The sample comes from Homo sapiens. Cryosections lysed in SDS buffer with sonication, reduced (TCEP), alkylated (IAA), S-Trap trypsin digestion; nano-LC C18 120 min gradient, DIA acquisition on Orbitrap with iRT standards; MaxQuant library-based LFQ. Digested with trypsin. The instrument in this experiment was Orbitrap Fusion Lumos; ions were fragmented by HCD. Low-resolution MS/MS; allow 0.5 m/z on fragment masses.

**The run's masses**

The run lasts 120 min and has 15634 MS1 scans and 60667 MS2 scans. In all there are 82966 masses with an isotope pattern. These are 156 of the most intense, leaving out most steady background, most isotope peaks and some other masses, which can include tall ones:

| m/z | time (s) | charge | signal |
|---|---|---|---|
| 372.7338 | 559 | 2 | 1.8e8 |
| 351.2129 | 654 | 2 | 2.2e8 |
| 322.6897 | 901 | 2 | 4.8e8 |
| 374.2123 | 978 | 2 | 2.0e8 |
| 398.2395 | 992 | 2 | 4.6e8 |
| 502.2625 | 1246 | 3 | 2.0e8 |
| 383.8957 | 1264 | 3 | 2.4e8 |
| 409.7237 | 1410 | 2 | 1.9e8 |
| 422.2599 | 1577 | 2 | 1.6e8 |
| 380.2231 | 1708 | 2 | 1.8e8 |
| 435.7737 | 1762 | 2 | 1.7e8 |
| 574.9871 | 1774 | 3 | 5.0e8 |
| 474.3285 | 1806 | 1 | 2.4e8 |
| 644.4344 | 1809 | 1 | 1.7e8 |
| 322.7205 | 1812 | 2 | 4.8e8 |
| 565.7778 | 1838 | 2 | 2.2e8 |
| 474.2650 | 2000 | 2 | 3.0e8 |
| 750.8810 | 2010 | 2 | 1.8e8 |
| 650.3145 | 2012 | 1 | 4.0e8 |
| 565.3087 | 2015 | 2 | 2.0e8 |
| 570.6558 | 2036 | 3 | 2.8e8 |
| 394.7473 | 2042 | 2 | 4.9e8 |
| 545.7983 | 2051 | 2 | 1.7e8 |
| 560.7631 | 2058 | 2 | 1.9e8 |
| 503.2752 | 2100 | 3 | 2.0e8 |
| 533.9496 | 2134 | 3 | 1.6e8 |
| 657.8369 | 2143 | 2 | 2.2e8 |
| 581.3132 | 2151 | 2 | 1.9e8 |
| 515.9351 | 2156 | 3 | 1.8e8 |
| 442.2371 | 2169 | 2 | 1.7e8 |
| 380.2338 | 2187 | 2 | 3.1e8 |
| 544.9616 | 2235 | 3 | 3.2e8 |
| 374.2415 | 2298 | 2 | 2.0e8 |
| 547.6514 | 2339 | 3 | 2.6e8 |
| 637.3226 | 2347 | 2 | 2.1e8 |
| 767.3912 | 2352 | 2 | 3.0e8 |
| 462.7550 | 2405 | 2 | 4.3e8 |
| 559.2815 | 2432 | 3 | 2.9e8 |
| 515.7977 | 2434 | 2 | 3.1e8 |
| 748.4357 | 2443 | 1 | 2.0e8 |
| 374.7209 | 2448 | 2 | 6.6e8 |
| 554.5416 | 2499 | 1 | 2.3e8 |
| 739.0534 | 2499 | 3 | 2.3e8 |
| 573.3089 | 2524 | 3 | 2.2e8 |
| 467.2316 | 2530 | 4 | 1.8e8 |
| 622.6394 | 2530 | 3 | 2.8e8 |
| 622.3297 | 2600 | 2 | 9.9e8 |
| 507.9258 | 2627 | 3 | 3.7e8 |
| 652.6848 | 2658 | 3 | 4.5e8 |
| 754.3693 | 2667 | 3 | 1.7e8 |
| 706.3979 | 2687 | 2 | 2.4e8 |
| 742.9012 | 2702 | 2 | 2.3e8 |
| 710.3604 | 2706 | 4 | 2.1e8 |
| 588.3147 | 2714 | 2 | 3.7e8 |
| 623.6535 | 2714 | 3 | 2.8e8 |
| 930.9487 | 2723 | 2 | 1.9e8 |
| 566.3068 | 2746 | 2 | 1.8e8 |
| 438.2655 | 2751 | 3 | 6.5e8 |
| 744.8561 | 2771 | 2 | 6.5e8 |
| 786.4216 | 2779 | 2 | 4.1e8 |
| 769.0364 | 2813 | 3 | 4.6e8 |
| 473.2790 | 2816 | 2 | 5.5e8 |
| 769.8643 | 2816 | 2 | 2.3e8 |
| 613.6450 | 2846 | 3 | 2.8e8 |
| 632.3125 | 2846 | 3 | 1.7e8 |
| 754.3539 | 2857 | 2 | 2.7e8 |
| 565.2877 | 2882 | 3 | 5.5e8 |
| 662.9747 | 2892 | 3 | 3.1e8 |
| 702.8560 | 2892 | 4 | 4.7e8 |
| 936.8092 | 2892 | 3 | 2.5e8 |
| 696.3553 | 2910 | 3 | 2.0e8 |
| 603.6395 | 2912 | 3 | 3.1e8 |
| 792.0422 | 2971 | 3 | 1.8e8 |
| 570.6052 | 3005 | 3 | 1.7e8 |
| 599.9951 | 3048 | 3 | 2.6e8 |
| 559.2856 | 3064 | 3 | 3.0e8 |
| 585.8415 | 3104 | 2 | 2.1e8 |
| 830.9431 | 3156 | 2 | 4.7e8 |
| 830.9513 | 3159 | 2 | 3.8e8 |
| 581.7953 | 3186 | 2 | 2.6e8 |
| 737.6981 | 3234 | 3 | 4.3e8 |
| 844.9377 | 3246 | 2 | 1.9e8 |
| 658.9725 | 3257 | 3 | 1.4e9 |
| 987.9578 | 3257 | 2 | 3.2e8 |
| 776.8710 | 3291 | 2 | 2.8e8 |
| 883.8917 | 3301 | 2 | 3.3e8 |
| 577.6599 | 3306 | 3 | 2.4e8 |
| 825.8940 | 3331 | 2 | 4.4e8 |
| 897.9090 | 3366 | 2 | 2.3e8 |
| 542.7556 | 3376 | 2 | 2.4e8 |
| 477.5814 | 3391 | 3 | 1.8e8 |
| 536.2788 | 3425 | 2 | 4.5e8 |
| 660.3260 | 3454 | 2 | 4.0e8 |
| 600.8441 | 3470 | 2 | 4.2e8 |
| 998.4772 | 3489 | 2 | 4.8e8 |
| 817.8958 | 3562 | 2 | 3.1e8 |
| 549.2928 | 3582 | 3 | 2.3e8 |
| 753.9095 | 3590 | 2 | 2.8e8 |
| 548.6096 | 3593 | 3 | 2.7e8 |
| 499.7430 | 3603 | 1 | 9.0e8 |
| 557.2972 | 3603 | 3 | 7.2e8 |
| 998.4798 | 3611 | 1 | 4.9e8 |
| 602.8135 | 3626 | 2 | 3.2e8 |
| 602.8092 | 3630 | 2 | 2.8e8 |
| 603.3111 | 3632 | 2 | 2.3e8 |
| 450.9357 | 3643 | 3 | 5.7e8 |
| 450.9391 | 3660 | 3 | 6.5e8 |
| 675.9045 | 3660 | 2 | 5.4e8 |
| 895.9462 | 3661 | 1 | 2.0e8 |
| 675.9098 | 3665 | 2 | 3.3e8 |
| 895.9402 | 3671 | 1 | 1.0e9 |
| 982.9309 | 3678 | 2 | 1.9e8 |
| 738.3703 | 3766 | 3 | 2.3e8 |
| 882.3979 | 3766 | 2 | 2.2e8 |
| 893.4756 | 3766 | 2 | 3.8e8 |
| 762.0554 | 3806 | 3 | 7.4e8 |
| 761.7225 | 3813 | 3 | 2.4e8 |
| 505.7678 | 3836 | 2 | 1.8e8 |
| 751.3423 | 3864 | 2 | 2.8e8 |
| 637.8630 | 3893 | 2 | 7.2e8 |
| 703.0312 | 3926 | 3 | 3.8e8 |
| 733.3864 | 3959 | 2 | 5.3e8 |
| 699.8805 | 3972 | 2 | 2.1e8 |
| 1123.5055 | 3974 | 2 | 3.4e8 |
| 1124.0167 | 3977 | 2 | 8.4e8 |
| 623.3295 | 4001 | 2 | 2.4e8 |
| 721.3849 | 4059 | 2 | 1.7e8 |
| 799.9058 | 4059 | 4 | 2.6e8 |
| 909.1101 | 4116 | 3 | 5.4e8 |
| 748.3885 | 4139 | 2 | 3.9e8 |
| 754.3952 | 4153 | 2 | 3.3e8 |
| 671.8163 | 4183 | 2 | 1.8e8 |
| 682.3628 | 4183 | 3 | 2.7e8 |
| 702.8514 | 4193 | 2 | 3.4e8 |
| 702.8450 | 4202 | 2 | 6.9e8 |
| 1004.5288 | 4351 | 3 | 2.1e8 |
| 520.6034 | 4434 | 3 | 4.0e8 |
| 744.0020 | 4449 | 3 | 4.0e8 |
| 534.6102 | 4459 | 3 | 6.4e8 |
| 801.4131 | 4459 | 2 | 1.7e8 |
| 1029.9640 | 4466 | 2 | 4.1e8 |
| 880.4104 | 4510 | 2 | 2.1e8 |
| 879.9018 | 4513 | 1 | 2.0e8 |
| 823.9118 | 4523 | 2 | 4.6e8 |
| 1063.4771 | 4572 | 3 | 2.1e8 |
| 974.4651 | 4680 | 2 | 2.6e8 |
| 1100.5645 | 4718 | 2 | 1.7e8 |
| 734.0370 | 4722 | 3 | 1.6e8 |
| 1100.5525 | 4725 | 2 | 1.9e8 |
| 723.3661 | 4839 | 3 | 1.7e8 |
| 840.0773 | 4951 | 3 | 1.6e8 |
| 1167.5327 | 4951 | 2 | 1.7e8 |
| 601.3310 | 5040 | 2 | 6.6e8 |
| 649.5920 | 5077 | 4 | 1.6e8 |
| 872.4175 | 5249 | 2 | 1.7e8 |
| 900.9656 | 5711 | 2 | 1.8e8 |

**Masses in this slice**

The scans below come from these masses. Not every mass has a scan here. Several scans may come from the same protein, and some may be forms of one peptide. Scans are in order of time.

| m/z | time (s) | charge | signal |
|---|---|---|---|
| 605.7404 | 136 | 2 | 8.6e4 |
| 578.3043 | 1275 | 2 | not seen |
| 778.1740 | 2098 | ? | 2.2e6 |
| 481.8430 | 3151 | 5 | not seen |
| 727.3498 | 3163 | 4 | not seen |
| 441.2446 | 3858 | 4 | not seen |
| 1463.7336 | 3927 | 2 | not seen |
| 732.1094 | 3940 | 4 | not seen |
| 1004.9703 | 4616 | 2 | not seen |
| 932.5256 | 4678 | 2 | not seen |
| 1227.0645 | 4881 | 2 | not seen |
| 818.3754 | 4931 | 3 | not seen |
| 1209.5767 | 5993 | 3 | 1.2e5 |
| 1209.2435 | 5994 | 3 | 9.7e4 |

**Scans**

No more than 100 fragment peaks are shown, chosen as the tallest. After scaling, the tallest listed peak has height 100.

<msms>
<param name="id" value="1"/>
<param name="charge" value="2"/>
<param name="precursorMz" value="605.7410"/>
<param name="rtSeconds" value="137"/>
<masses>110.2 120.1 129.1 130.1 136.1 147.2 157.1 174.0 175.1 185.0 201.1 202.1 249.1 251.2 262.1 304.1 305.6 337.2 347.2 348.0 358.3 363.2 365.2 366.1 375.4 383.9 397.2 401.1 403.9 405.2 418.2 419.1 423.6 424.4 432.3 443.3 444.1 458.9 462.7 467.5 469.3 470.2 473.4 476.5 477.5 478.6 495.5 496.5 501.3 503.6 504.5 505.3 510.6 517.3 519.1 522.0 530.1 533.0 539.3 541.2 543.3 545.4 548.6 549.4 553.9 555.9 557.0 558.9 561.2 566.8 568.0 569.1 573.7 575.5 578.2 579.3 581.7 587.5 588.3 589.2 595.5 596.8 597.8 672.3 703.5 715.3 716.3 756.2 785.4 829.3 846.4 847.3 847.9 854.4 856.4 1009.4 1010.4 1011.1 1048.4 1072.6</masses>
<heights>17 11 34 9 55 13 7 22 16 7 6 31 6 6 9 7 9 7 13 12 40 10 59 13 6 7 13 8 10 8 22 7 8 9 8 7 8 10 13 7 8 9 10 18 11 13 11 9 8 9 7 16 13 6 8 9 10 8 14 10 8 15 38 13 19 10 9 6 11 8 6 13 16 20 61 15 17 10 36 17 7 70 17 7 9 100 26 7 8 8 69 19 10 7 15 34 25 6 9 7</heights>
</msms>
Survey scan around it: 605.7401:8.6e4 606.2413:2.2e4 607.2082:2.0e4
Fragment ions: {"y5": 715.3, "p-H2O++": 596.8, "y6": 846.4, "y4": 578.2, "b3": 365.2, "immonium Y": 136.1, "y5++": 358.3, "y8++": 548.6, "y7": 1009.4, "b2": 202.1, "y5 M+1": 716.3, "y7 M+1": 1010.4, "y3": 418.2, "y6 M+1": 847.3, "immonium H": 110.2, "y7++": 505.3, "y4 M+1": 579.3, "b3 M+1": 366.1, "b3-H2O": 347.2, "y3-NH3": 401.1, "y6++": 423.6, "b2-NH3": 185.0, "a3": 337.2, "y1-H2O": 157.1, "y3 M+1": 419.1, "y2": 304.1}
Peptide call: NSYMHC(+57.02)NER
Confidence: 0.99
Source protein: Nebulin-related-anchoring protein (NRAP, Q86VF7)

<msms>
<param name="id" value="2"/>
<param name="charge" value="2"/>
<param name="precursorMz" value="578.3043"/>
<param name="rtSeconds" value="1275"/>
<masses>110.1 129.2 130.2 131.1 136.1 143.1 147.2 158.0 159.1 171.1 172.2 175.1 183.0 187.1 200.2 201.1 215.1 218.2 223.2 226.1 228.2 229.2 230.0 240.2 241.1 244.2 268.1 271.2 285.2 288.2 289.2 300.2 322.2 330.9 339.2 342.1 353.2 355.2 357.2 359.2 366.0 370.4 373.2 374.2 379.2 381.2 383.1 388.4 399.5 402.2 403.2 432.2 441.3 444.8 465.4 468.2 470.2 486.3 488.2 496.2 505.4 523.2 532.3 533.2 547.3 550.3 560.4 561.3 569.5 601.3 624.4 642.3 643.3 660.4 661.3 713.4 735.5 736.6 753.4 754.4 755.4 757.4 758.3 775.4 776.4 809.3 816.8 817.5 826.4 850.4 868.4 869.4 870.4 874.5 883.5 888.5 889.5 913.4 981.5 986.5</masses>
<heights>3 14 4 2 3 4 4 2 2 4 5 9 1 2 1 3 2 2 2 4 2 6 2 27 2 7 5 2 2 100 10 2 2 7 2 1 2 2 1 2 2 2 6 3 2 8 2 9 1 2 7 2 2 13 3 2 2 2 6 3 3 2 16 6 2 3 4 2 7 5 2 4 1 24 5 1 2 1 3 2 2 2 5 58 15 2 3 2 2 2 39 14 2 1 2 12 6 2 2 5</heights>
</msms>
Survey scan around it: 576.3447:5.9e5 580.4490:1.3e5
Fragment ions: {"y2": 288.2, "y6": 775.4, "b8": 868.4, "a3": 240.2, "y5": 660.4, "y4": 532.3, "y6 M+1": 776.4, "b8 M+1": 869.4, "y7++": 444.8, "y7": 888.5, "y1": 175.1, "y6++": 388.4, "b4": 381.2, "y3": 403.2, "y4 M+1": 533.2, "y7 M+1": 889.5, "y6-NH3": 758.3, "b3": 268.1, "y5 M+1": 661.3, "y5-H2O": 642.3, "b7": 753.4, "b5": 496.2, "b8-H2O": 850.4, "y2-NH3": 271.2, "a4": 353.2, "b6": 624.4, "b7 M+1": 754.4}
Peptide call: D(-18.01)GIIDKEDLR
Confidence: 0.85
Source protein: Myosin regulatory light chain 11 (MYL11, Q96A32)

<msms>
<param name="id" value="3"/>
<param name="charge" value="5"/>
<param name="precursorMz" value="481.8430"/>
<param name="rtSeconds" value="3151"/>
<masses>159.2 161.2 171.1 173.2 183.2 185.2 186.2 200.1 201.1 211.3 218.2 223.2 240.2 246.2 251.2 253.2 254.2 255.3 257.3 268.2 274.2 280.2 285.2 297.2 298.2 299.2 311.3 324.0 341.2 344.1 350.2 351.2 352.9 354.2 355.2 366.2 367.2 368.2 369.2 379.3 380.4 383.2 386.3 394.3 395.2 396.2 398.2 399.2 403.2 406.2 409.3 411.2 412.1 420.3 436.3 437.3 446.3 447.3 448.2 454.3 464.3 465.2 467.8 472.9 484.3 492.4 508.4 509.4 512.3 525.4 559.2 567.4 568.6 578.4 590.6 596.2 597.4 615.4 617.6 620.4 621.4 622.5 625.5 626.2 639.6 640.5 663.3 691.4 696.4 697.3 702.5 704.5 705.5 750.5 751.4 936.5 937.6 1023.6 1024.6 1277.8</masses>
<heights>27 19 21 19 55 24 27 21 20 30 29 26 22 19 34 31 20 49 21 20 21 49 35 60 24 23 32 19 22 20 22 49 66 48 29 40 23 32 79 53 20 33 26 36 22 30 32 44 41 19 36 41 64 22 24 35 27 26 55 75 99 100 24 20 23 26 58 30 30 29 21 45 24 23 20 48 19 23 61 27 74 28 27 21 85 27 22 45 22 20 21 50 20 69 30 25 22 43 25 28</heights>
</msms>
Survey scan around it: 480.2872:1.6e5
Fragment ions: {"y11++": 639.6, "y4": 454.3, "y6++": 352.9, "b10++": 508.4, "y6": 704.5, "y5": 567.4, "y9++": 525.4, "y2": 218.2, "y11": 1277.8, "y16+++": 625.5, "y4-H2O": 436.3, "y8++": 467.8, "y2-H2O": 200.1, "y14+++": 559.2, "y6 M+1": 705.5}
Peptide call: GATSSQAQFHLPMDMVHLVHAK
Confidence: 0.99
Source protein: Nebulin-related-anchoring protein (NRAP, Q86VF7)

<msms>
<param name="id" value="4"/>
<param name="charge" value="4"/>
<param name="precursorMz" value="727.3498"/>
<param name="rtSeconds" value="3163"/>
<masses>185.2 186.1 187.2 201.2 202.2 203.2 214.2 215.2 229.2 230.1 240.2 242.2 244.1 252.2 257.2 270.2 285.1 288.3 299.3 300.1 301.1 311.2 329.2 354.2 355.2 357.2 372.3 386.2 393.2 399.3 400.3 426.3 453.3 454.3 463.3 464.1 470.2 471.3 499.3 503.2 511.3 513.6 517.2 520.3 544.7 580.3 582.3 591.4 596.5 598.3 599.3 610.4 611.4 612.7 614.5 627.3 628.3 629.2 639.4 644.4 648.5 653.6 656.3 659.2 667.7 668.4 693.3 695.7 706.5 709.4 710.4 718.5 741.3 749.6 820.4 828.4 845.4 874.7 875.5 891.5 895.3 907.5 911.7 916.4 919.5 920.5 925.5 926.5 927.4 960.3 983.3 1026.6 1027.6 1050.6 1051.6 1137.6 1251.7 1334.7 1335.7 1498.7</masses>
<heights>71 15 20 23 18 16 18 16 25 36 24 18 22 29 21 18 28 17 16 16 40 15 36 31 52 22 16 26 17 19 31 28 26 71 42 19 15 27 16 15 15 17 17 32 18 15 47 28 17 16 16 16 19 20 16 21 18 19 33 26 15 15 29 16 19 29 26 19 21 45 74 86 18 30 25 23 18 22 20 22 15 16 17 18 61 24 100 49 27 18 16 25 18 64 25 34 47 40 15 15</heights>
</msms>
Fragment ions: {"y8": 925.5, "y8 M+1": 926.5, "y8++": 463.3, "b11": 1334.7, "b12++": 749.6, "y12++": 656.3, "y9": 1026.6, "y7": 828.4, "b2": 187.2, "y9 M+1": 1027.6, "y6": 741.3, "b5-NH3": 598.3, "y8-H2O or y23+++": 907.5, "b11 M+1": 1335.7}
Peptide call: ADYKHDIVDYNYPATLTPSYQTAMK via the M+1 peak
Confidence: 0.85
Source protein: Nebulin-related-anchoring protein (NRAP, Q86VF7)

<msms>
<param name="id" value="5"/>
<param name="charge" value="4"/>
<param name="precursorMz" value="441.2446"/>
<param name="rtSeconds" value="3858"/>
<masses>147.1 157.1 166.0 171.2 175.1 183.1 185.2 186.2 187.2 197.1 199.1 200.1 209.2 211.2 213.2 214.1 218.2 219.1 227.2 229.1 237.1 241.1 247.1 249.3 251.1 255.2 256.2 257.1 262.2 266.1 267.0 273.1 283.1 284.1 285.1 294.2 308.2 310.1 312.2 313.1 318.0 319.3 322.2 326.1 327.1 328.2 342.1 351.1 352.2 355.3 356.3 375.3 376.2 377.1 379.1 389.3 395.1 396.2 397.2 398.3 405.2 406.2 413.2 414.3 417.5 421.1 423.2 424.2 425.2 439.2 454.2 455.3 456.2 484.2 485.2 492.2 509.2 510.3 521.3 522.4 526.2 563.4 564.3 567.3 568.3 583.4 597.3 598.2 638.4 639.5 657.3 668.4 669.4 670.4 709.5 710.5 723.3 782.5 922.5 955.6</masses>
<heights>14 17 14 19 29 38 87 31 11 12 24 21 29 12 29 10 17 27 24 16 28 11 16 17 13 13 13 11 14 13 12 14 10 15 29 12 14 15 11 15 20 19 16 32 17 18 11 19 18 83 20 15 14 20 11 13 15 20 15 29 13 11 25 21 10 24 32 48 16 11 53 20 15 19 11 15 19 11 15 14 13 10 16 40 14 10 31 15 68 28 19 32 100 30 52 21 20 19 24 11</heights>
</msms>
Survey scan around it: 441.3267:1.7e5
Fragment ions: {"y3": 355.3, "y6": 638.4, "y4": 454.2, "y7": 709.5, "y5": 567.3, "b2-NH3": 183.1, "b5": 597.3, "y6 M+1": 639.5, "b8": 922.5, "y7 M+1": 710.5, "y4 M+1": 455.3, "y3 M+1": 356.3, "b4": 484.2, "y2": 218.2, "b5 M+1": 598.2, "y5 M+1": 568.3, "y1": 147.1, "y9": 955.6, "y11++": 583.4}
Peptide call: AQFHLPLDMAALVHAK
Confidence: 0.99
Source protein: Nebulin-related-anchoring protein (NRAP, Q86VF7)

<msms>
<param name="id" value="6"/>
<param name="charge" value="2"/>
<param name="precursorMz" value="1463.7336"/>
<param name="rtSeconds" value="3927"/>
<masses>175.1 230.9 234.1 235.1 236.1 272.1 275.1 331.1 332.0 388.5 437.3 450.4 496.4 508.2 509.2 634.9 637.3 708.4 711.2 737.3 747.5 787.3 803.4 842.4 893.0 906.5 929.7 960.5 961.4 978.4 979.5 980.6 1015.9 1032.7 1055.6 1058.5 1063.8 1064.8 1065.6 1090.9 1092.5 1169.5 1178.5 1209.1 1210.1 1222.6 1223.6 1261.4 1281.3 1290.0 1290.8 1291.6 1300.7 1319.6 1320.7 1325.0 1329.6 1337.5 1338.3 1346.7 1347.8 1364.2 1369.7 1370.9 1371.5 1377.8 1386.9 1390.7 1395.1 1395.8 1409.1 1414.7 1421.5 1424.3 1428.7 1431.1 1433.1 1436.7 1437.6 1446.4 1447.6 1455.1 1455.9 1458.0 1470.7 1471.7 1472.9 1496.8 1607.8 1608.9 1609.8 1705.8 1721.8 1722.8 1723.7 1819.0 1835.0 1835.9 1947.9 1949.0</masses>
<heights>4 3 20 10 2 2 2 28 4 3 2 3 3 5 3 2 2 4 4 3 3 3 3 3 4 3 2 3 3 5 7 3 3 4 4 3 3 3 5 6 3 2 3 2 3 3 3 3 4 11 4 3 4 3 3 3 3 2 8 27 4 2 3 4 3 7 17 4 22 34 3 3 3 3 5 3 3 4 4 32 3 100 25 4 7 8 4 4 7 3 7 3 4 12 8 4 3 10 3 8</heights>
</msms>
Fragment ions: {"p-H2O++": 1455.1, "b3-H2O": 331.1, "y22++": 1346.7, "y23++": 1395.1, "y13": 1722.8, "y21++": 1290.0, "b2": 235.1, "y14": 1835.9, "y15": 1949.0, "y13 M+1": 1723.7, "y7": 979.5, "y12": 1607.8, "y11": 1470.7, "y3": 508.2, "b16": 1819.0, "y1": 175.1, "b17": 1947.9, "y13-NH3": 1705.8, "y9": 1222.6, "y12 M+1": 1608.9, "y10": 1369.7, "b9-H2O": 960.5, "y7 M+1": 980.6, "y4": 637.3}
Peptide call: HPNGTQETILLN(+0.98)HTFNETQIEWFR
Confidence: 0.60
Next best: HPNGTQETILLNHTFN(+0.98)ETQIEWFR - 0.20; HPNGTQETILLNHTFNETQIEWFR via the M+1 peak - 0.05
Source protein: Aconitate hydratase, mitochondrial (ACO2, Q99798)

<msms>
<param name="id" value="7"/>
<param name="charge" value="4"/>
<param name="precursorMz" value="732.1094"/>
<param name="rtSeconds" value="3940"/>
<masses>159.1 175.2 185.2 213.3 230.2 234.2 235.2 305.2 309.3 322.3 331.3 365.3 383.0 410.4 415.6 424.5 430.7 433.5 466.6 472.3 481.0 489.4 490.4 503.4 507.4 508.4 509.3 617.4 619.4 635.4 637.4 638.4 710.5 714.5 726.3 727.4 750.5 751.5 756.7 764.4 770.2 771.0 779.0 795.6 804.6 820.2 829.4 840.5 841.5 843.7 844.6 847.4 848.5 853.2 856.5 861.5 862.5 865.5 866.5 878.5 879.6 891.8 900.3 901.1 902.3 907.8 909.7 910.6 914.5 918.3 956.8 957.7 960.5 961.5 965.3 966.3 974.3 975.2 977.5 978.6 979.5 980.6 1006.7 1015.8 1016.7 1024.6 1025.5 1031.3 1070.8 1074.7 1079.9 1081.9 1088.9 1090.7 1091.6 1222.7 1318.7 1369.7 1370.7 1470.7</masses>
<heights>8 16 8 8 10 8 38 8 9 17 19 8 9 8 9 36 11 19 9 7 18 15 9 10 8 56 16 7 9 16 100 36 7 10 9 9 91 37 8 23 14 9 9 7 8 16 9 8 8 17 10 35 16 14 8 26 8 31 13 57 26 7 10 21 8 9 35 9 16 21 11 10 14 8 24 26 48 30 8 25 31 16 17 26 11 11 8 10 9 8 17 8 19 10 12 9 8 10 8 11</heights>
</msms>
Fragment ions: {"y4": 637.4, "y5": 750.5, "y6": 878.5, "y3": 508.4, "b17++": 974.3, "b2": 235.2, "y5 M+1": 751.5, "y4 M+1": 638.4, "b16++": 909.7, "b8-H2O": 847.4, "y7": 979.5, "b8": 865.5, "y13++ or y6-NH3": 861.5, "y6 M+1": 879.6, "b18-H2O++": 1015.8, "b9": 978.6, "b7": 764.4, "b3-H2O": 331.3, "b8++": 433.5, "b19++": 1088.9, "y2": 322.3, "y1": 175.2, "b6": 635.4, "y3 M+1": 509.3, "y7 M+1": 980.6, "b14-H2O++": 770.2, "b8 M+1": 866.5, "b10": 1091.6, "y11": 1470.7, "b18++": 1024.6, "y16++": 1031.3, "y10": 1369.7, "b7++": 383.0, "b14++": 779.0, "y9": 1222.7, "y4-H2O": 619.4, "immonium W": 159.1, "y17++": 1081.9, "b12": 1318.7, "y12++": 804.6, "y2-NH3": 305.2, "b10-NH3": 1074.7, "y10 M+1": 1370.7, "b5": 507.4, "b6-H2O": 617.4, "y12-H2O++": 795.6}
Peptide call: HPNGTQETILLNHTFNETQIEWFR
Confidence: 0.99
Source protein: Aconitate hydratase, mitochondrial (ACO2, Q99798)

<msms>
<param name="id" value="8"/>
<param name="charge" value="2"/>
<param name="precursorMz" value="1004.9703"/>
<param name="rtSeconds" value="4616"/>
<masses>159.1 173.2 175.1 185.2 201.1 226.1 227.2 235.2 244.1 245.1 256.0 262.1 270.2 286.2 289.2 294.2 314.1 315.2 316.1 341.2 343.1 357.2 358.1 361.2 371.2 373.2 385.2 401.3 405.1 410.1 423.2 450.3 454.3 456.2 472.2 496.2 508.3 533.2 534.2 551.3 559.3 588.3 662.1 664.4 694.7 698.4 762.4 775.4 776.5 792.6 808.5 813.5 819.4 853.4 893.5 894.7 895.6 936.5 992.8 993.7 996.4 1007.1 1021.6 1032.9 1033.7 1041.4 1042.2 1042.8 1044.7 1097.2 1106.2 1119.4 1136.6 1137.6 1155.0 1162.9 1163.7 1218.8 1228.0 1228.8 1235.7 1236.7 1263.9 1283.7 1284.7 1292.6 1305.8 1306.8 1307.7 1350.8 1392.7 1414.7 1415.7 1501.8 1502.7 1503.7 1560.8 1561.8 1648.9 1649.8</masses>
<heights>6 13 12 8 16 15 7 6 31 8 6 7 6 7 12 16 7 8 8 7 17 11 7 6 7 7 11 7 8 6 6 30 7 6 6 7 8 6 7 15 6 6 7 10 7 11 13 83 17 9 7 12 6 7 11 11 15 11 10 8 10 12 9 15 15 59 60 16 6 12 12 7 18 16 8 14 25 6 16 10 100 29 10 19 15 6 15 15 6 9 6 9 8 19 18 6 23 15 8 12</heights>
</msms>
Fragment ions: {"y6-NH3": 775.4, "b3-H2O": 244.1, "y12": 1501.8, "y10": 1283.7, "y12 M+1": 1502.7, "y9": 1136.6, "b4-H2O": 343.1, "y6-NH3 M+1": 776.5, "y9 M+1": 1137.6, "y2": 294.2, "y10 M+1": 1284.7, "y4": 551.3, "b2": 175.1, "y7": 893.5, "a7": 698.4, "y5": 664.4, "y11": 1414.7, "y6": 792.6, "y8": 1021.6, "y13": 1648.9, "y11 M+1": 1415.7, "y3-H2O": 405.1, "b5": 508.3, "b3": 262.1, "y4-NH3": 534.2, "b4": 361.2, "y3": 423.2, "y4-H2O": 533.2}
Peptide call: SSSVFSMFDQTQIQEFK
Confidence: 0.99
Source protein: Myosin regulatory light chain 11 (MYL11, Q96A32)

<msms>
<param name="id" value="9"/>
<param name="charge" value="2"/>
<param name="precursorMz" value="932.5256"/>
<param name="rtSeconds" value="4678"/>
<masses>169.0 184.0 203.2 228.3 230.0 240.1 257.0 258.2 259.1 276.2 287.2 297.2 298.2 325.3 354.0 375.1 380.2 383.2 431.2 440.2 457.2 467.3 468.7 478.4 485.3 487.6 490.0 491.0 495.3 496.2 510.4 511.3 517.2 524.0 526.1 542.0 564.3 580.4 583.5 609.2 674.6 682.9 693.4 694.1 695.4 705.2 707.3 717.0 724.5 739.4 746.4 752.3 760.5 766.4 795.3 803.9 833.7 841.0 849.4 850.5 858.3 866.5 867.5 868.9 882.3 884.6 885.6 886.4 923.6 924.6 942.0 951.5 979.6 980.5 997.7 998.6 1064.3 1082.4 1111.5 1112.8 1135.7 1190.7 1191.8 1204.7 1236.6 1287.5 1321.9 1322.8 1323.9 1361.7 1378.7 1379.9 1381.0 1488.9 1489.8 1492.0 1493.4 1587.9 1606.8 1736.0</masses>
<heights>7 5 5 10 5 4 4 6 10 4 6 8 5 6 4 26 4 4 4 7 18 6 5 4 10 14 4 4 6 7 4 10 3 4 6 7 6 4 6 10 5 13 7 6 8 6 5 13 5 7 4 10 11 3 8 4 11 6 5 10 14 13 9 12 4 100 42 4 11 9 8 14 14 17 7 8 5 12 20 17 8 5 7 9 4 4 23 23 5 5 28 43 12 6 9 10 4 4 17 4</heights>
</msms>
Fragment ions: {"y8": 884.6, "y13": 1379.9, "y8 M+1": 885.6, "y3": 375.1, "y12": 1322.8, "a5": 457.2, "y16": 1606.8, "b10": 980.5, "y9-H2O": 979.6, "y8-H2O": 866.5, "y13 M+1": 1381.0, "y17++": 868.9, "p-H2O++": 923.6, "b9-NH3": 850.5, "b8": 752.3, "y2-NH3": 259.1, "b5": 485.3, "b15": 1489.8, "b16++ or y16-H2O++": 795.3, "b3-H2O": 297.2, "y9": 997.7, "b5-H2O": 467.3, "a3": 287.2, "y13-H2O": 1361.7, "a8": 724.5, "b9-H2O": 849.4, "y6": 674.6, "b12": 1190.7, "y12 M+1": 1323.9, "y2": 276.2, "b2-H2O": 240.1, "y17": 1736.0}
Peptide call: KEGGLGPLN(+0.98)IPLLADVTR
Confidence: 0.95
Source protein: Peroxiredoxin-2 (PRDX2, P32119)

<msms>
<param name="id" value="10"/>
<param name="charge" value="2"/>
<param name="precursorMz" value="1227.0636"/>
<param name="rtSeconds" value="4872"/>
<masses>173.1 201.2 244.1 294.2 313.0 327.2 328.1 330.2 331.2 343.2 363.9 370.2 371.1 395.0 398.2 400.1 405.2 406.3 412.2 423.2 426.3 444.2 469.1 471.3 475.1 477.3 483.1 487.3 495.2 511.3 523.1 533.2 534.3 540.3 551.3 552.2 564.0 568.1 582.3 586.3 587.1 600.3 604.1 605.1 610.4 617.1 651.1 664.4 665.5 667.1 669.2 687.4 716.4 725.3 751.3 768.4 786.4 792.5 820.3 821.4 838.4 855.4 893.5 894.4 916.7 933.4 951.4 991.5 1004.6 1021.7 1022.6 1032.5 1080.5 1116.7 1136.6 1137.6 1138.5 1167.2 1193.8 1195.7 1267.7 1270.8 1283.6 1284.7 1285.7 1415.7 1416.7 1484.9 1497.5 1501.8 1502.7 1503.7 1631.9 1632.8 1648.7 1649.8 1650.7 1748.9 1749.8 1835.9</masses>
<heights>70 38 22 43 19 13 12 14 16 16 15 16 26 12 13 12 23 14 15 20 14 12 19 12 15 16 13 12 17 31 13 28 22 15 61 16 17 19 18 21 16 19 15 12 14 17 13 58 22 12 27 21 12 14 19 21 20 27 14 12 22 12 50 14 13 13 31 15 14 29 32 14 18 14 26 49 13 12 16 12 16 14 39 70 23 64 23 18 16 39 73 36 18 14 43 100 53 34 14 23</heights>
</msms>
Relative to scan 8, the neutral mass is about 444.19 Da heavier. Shared peaks include that scan's y2, y3, y4, y5, y6 and y7.
Fragment ions: {"y13": 1649.8, "y12": 1502.7, "y10": 1284.7, "a2": 173.1, "y11": 1415.7, "y4": 551.3, "y5": 664.4, "y13 M+1": 1650.7, "y7": 893.5, "y9": 1137.6, "y2": 294.2, "b2": 201.2, "y12 M+1": 1503.7, "y14": 1748.9, "y8": 1022.6, "b10": 951.4, "y6": 792.5, "y10 M+1": 1285.7, "y3-H2O": 405.2, "y11 M+1": 1416.7, "y15": 1835.9, "y5 M+1": 665.5, "b8-H2O": 687.4, "y3": 423.2, "b9-H2O": 786.4, "b7-H2O": 600.3, "y4 M+1": 552.2, "y7 M+1": 894.4, "b3": 330.2, "b5-H2O": 426.3, "y14 M+1": 1749.8, "y9 M+1": 1138.5, "b10-H2O": 933.4, "b5": 444.2}
Peptide call: TVEGGSSSVFSMFDQ(+0.98)TQIQEFK
Confidence: 0.90
Next best: TVEGGSSSVFSMFDQTQ(+0.98)IQEFK - 0.05
Source protein: Myosin regulatory light chain 11 (MYL11, Q96A32)

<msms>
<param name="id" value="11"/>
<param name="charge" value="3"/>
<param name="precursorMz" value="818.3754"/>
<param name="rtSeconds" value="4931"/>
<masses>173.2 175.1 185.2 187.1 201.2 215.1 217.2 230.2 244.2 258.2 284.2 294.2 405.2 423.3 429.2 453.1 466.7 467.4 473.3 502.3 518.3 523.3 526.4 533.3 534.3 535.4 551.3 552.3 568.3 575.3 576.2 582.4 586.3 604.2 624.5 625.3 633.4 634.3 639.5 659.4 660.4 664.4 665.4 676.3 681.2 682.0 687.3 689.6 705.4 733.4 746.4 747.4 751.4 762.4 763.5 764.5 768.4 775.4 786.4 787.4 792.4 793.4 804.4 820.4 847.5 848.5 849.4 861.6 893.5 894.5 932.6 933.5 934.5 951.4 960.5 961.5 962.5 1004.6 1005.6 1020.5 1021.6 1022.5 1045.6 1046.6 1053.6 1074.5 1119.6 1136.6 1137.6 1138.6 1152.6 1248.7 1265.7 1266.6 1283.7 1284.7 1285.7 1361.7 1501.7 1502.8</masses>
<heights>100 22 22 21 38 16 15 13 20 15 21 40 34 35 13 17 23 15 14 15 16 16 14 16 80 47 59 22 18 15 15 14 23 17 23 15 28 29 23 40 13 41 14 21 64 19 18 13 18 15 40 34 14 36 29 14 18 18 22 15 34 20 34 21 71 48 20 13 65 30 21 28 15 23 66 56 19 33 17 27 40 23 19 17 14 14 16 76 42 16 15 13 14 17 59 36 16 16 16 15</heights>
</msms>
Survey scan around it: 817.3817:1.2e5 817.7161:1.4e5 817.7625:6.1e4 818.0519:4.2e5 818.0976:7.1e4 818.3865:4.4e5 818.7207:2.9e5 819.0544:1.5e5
Fragment ions: {"a2": 173.2, "y4-NH3": 534.3, "y9": 1136.6, "y7": 893.5, "y10": 1283.7, "y4": 551.3, "y9 M+1": 1137.6, "y5": 664.4, "y2": 294.2, "y8": 1021.6, "b2": 201.2, "y10 M+1": 1284.7, "y3": 423.3, "b9": 804.4, "y6": 792.4, "y8-NH3 or y17++": 1004.6, "y7 M+1": 894.5, "b10-H2O": 933.5, "b11-H2O": 1020.5, "b10 or b18++": 951.4, "y8 M+1": 1022.5, "b9-H2O": 786.4, "y4 M+1": 552.3, "y6 M+1": 793.4, "y6-NH3": 775.4, "b8-H2O": 687.3, "b8": 705.4, "y10-NH3": 1266.6, "y12": 1501.7, "y4-H2O": 533.3, "y12 M+1": 1502.8, "b10-H2O M+1": 934.5, "y12++": 751.4, "y5 M+1": 665.4, "y10-H2O": 1265.7}
Peptide call: TVEGGSSSVFSMFDQTQIQEFK via the M+1 peak
Confidence: 0.45
Next best: TVEGGSSSVFSMFDQ(+0.98)TQIQEFK - 0.25; TVEGGSSSVFSMFDQTQ(+0.98)IQEFK - 0.05
Source protein: Myosin regulatory light chain 11 (MYL11, Q96A32), if the peptide is right

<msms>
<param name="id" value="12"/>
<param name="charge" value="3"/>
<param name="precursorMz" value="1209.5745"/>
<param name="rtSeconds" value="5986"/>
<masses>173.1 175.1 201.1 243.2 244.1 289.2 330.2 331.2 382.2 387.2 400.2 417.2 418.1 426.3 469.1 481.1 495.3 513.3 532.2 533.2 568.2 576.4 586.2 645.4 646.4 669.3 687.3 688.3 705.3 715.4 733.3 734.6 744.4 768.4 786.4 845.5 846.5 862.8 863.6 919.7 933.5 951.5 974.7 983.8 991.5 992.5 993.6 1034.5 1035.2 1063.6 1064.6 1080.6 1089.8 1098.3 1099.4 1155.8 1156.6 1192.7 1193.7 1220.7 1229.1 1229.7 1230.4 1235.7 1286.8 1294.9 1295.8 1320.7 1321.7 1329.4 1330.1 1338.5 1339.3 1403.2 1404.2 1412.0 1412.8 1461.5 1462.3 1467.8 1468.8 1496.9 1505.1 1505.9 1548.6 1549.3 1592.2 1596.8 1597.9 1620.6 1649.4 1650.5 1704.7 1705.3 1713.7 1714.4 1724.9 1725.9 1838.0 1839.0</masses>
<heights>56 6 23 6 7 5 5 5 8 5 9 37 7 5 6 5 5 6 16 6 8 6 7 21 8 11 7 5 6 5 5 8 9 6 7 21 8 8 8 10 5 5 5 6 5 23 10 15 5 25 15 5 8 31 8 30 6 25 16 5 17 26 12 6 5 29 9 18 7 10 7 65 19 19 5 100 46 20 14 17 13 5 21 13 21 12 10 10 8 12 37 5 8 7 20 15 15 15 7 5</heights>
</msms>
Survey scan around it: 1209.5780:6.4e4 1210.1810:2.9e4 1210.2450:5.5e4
Fragment ions: {"y23++": 1412.0, "y22++": 1338.5, "a2": 173.1, "y3": 417.2, "y29++": 1649.4, "y18++": 1098.3, "y19++": 1155.8, "y20++": 1229.7, "y9": 1063.6, "y10": 1192.7, "y8": 992.5, "b2": 201.1, "b28++ or y26++": 1548.6, "y25++": 1505.1, "y5": 645.4, "y7": 845.5, "y30++": 1713.7, "y24++": 1461.5, "y23-H2O++": 1403.2, "y11": 1320.7, "y12": 1467.8, "y4": 532.2, "y10 M+1": 1193.7, "y14": 1724.9, "y9 M+1": 1064.6, "y17++": 1034.5, "y14 M+1": 1725.9, "y12 M+1": 1468.8, "y28++": 1620.6, "y13": 1596.8, "y8 M+1": 993.6, "y15++": 919.7, "y27++": 1592.2, "y3-NH3": 400.2, "y6": 744.4, "y7 M+1": 846.5, "y12++": 734.6, "y13 M+1": 1597.9, "y5 M+1": 646.4, "b8-H2O": 687.3, "b9-H2O": 786.4, "y3 M+1": 418.1, "y11 M+1": 1321.7, "y15": 1838.0, "y4 M+1": 533.2, "b8": 705.3, "y1": 175.1, "b6-H2O": 513.3, "y2": 289.2, "b20++": 1080.6, "b10": 951.5, "y15 M+1": 1839.0, "b4": 387.2, "y20-H2O++": 1220.7, "b3": 330.2, "b10-H2O": 933.5, "b5-H2O": 426.3}
Peptide call: TVEGGSSSVFSMFDQTQ(+0.98)IQEFKEAFTVIDQNR
Confidence: 0.45
Next best: TVEGGSSSVFSMFDQTQIQ(+0.98)EFKEAFTVIDQNR - 0.35; TVEGGSSSVFSMFDQ(+0.98)TQIQEFKEAFTVIDQNR - 0.15
Source protein: Myosin regulatory light chain 11 (MYL11, Q96A32)

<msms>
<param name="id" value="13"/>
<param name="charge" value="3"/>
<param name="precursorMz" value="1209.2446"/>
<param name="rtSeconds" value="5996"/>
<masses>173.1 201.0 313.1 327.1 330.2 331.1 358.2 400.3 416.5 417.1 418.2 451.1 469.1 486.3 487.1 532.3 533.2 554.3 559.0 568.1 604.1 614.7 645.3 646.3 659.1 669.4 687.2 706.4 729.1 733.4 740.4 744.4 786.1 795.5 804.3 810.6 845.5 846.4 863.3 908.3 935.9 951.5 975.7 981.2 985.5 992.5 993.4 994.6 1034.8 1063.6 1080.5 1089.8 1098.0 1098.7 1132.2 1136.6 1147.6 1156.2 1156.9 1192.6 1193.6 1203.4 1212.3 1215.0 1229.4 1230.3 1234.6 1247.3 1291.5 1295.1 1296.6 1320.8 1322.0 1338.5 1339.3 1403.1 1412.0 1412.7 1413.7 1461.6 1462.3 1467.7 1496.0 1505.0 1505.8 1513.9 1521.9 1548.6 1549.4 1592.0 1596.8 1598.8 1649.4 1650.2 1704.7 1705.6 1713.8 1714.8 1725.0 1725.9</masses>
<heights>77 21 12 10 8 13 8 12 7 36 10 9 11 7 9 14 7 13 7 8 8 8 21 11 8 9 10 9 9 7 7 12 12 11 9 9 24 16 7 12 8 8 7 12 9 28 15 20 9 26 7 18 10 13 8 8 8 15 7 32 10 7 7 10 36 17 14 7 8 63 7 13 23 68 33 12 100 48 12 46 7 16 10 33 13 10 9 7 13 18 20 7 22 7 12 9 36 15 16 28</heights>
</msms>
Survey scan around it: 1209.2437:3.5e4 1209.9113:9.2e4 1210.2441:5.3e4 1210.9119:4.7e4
Fragment ions: {"y23++": 1412.0, "a2": 173.1, "y22++": 1338.5, "y21++": 1295.1, "y24++": 1461.6, "y3": 417.1, "y30++": 1713.8, "y20++": 1229.4, "y25++": 1505.0, "y10": 1192.6, "y8": 992.5, "y9": 1063.6, "y7": 845.5, "y5": 645.3, "b2": 201.0, "y13": 1596.8, "y27++": 1592.0, "y14": 1725.0, "y12": 1467.7, "y7 M+1": 846.4, "y8 M+1": 993.4, "y4": 532.3, "y11": 1320.8, "y6": 744.4, "y5 M+1": 646.3, "y3 M+1": 418.2, "y18++": 1098.0, "y10 M+1": 1193.6, "b9": 804.3, "b10 or b18++": 951.5, "b3": 330.2, "p-H2O+++": 1203.4}
Peptide call: TVEGGSSSVFSMFDQTQIQEFKEAFTVIDQNR
Confidence: 0.99
Source protein: Myosin regulatory light chain 11 (MYL11, Q96A32)

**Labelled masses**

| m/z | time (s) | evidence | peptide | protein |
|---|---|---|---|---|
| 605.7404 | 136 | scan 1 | NSYMHC(+57.02)NER | NRAP |
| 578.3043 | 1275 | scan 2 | D(-18.01)GIIDKEDLR | MYL11 |
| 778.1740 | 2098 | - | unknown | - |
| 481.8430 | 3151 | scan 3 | GATSSQAQFHLPMDMVHLVHAK | NRAP |
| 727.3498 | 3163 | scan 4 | ADYKHDIVDYNYPATLTPSYQTAMK via the M+1 peak | NRAP |
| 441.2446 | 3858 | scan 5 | AQFHLPLDMAALVHAK | NRAP |
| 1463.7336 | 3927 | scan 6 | HPNGTQETILLN(+0.98)HTFNETQIEWFR (uncertain) | ACO2 |
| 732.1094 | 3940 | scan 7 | HPNGTQETILLNHTFNETQIEWFR | ACO2 |
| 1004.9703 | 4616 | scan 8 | SSSVFSMFDQTQIQEFK | MYL11 |
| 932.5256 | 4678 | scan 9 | KEGGLGPLN(+0.98)IPLLADVTR | PRDX2 |
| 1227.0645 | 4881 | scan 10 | TVEGGSSSVFSMFDQ(+0.98)TQIQEFK (site uncertain) | MYL11 |
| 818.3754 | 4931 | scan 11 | TVEGGSSSVFSMFDQTQIQEFK via the M+1 peak (only a guess) | MYL11, if the peptide is right |
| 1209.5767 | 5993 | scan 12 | TVEGGSSSVFSMFDQTQ(+0.98)IQEFKEAFTVIDQNR (site uncertain) | MYL11 |
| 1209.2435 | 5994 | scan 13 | TVEGGSSSVFSMFDQTQIQEFKEAFTVIDQNR | MYL11 |

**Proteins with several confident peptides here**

- Scans 1, 3, 4 and 5: 4 peptides of Nebulin-related-anchoring protein (NRAP, Q86VF7). These scans cover residues 446-470, 1112-1127, 1349-1370 and 1470-1478 of its 1730 residues.
- Scans 2, 8, 10, 12 and 13: 4 peptides of Myosin regulatory light chain 11 (MYL11, Q96A32). These scans cover residues 10-51 of its 169 residues. Scan 11 may belong here too.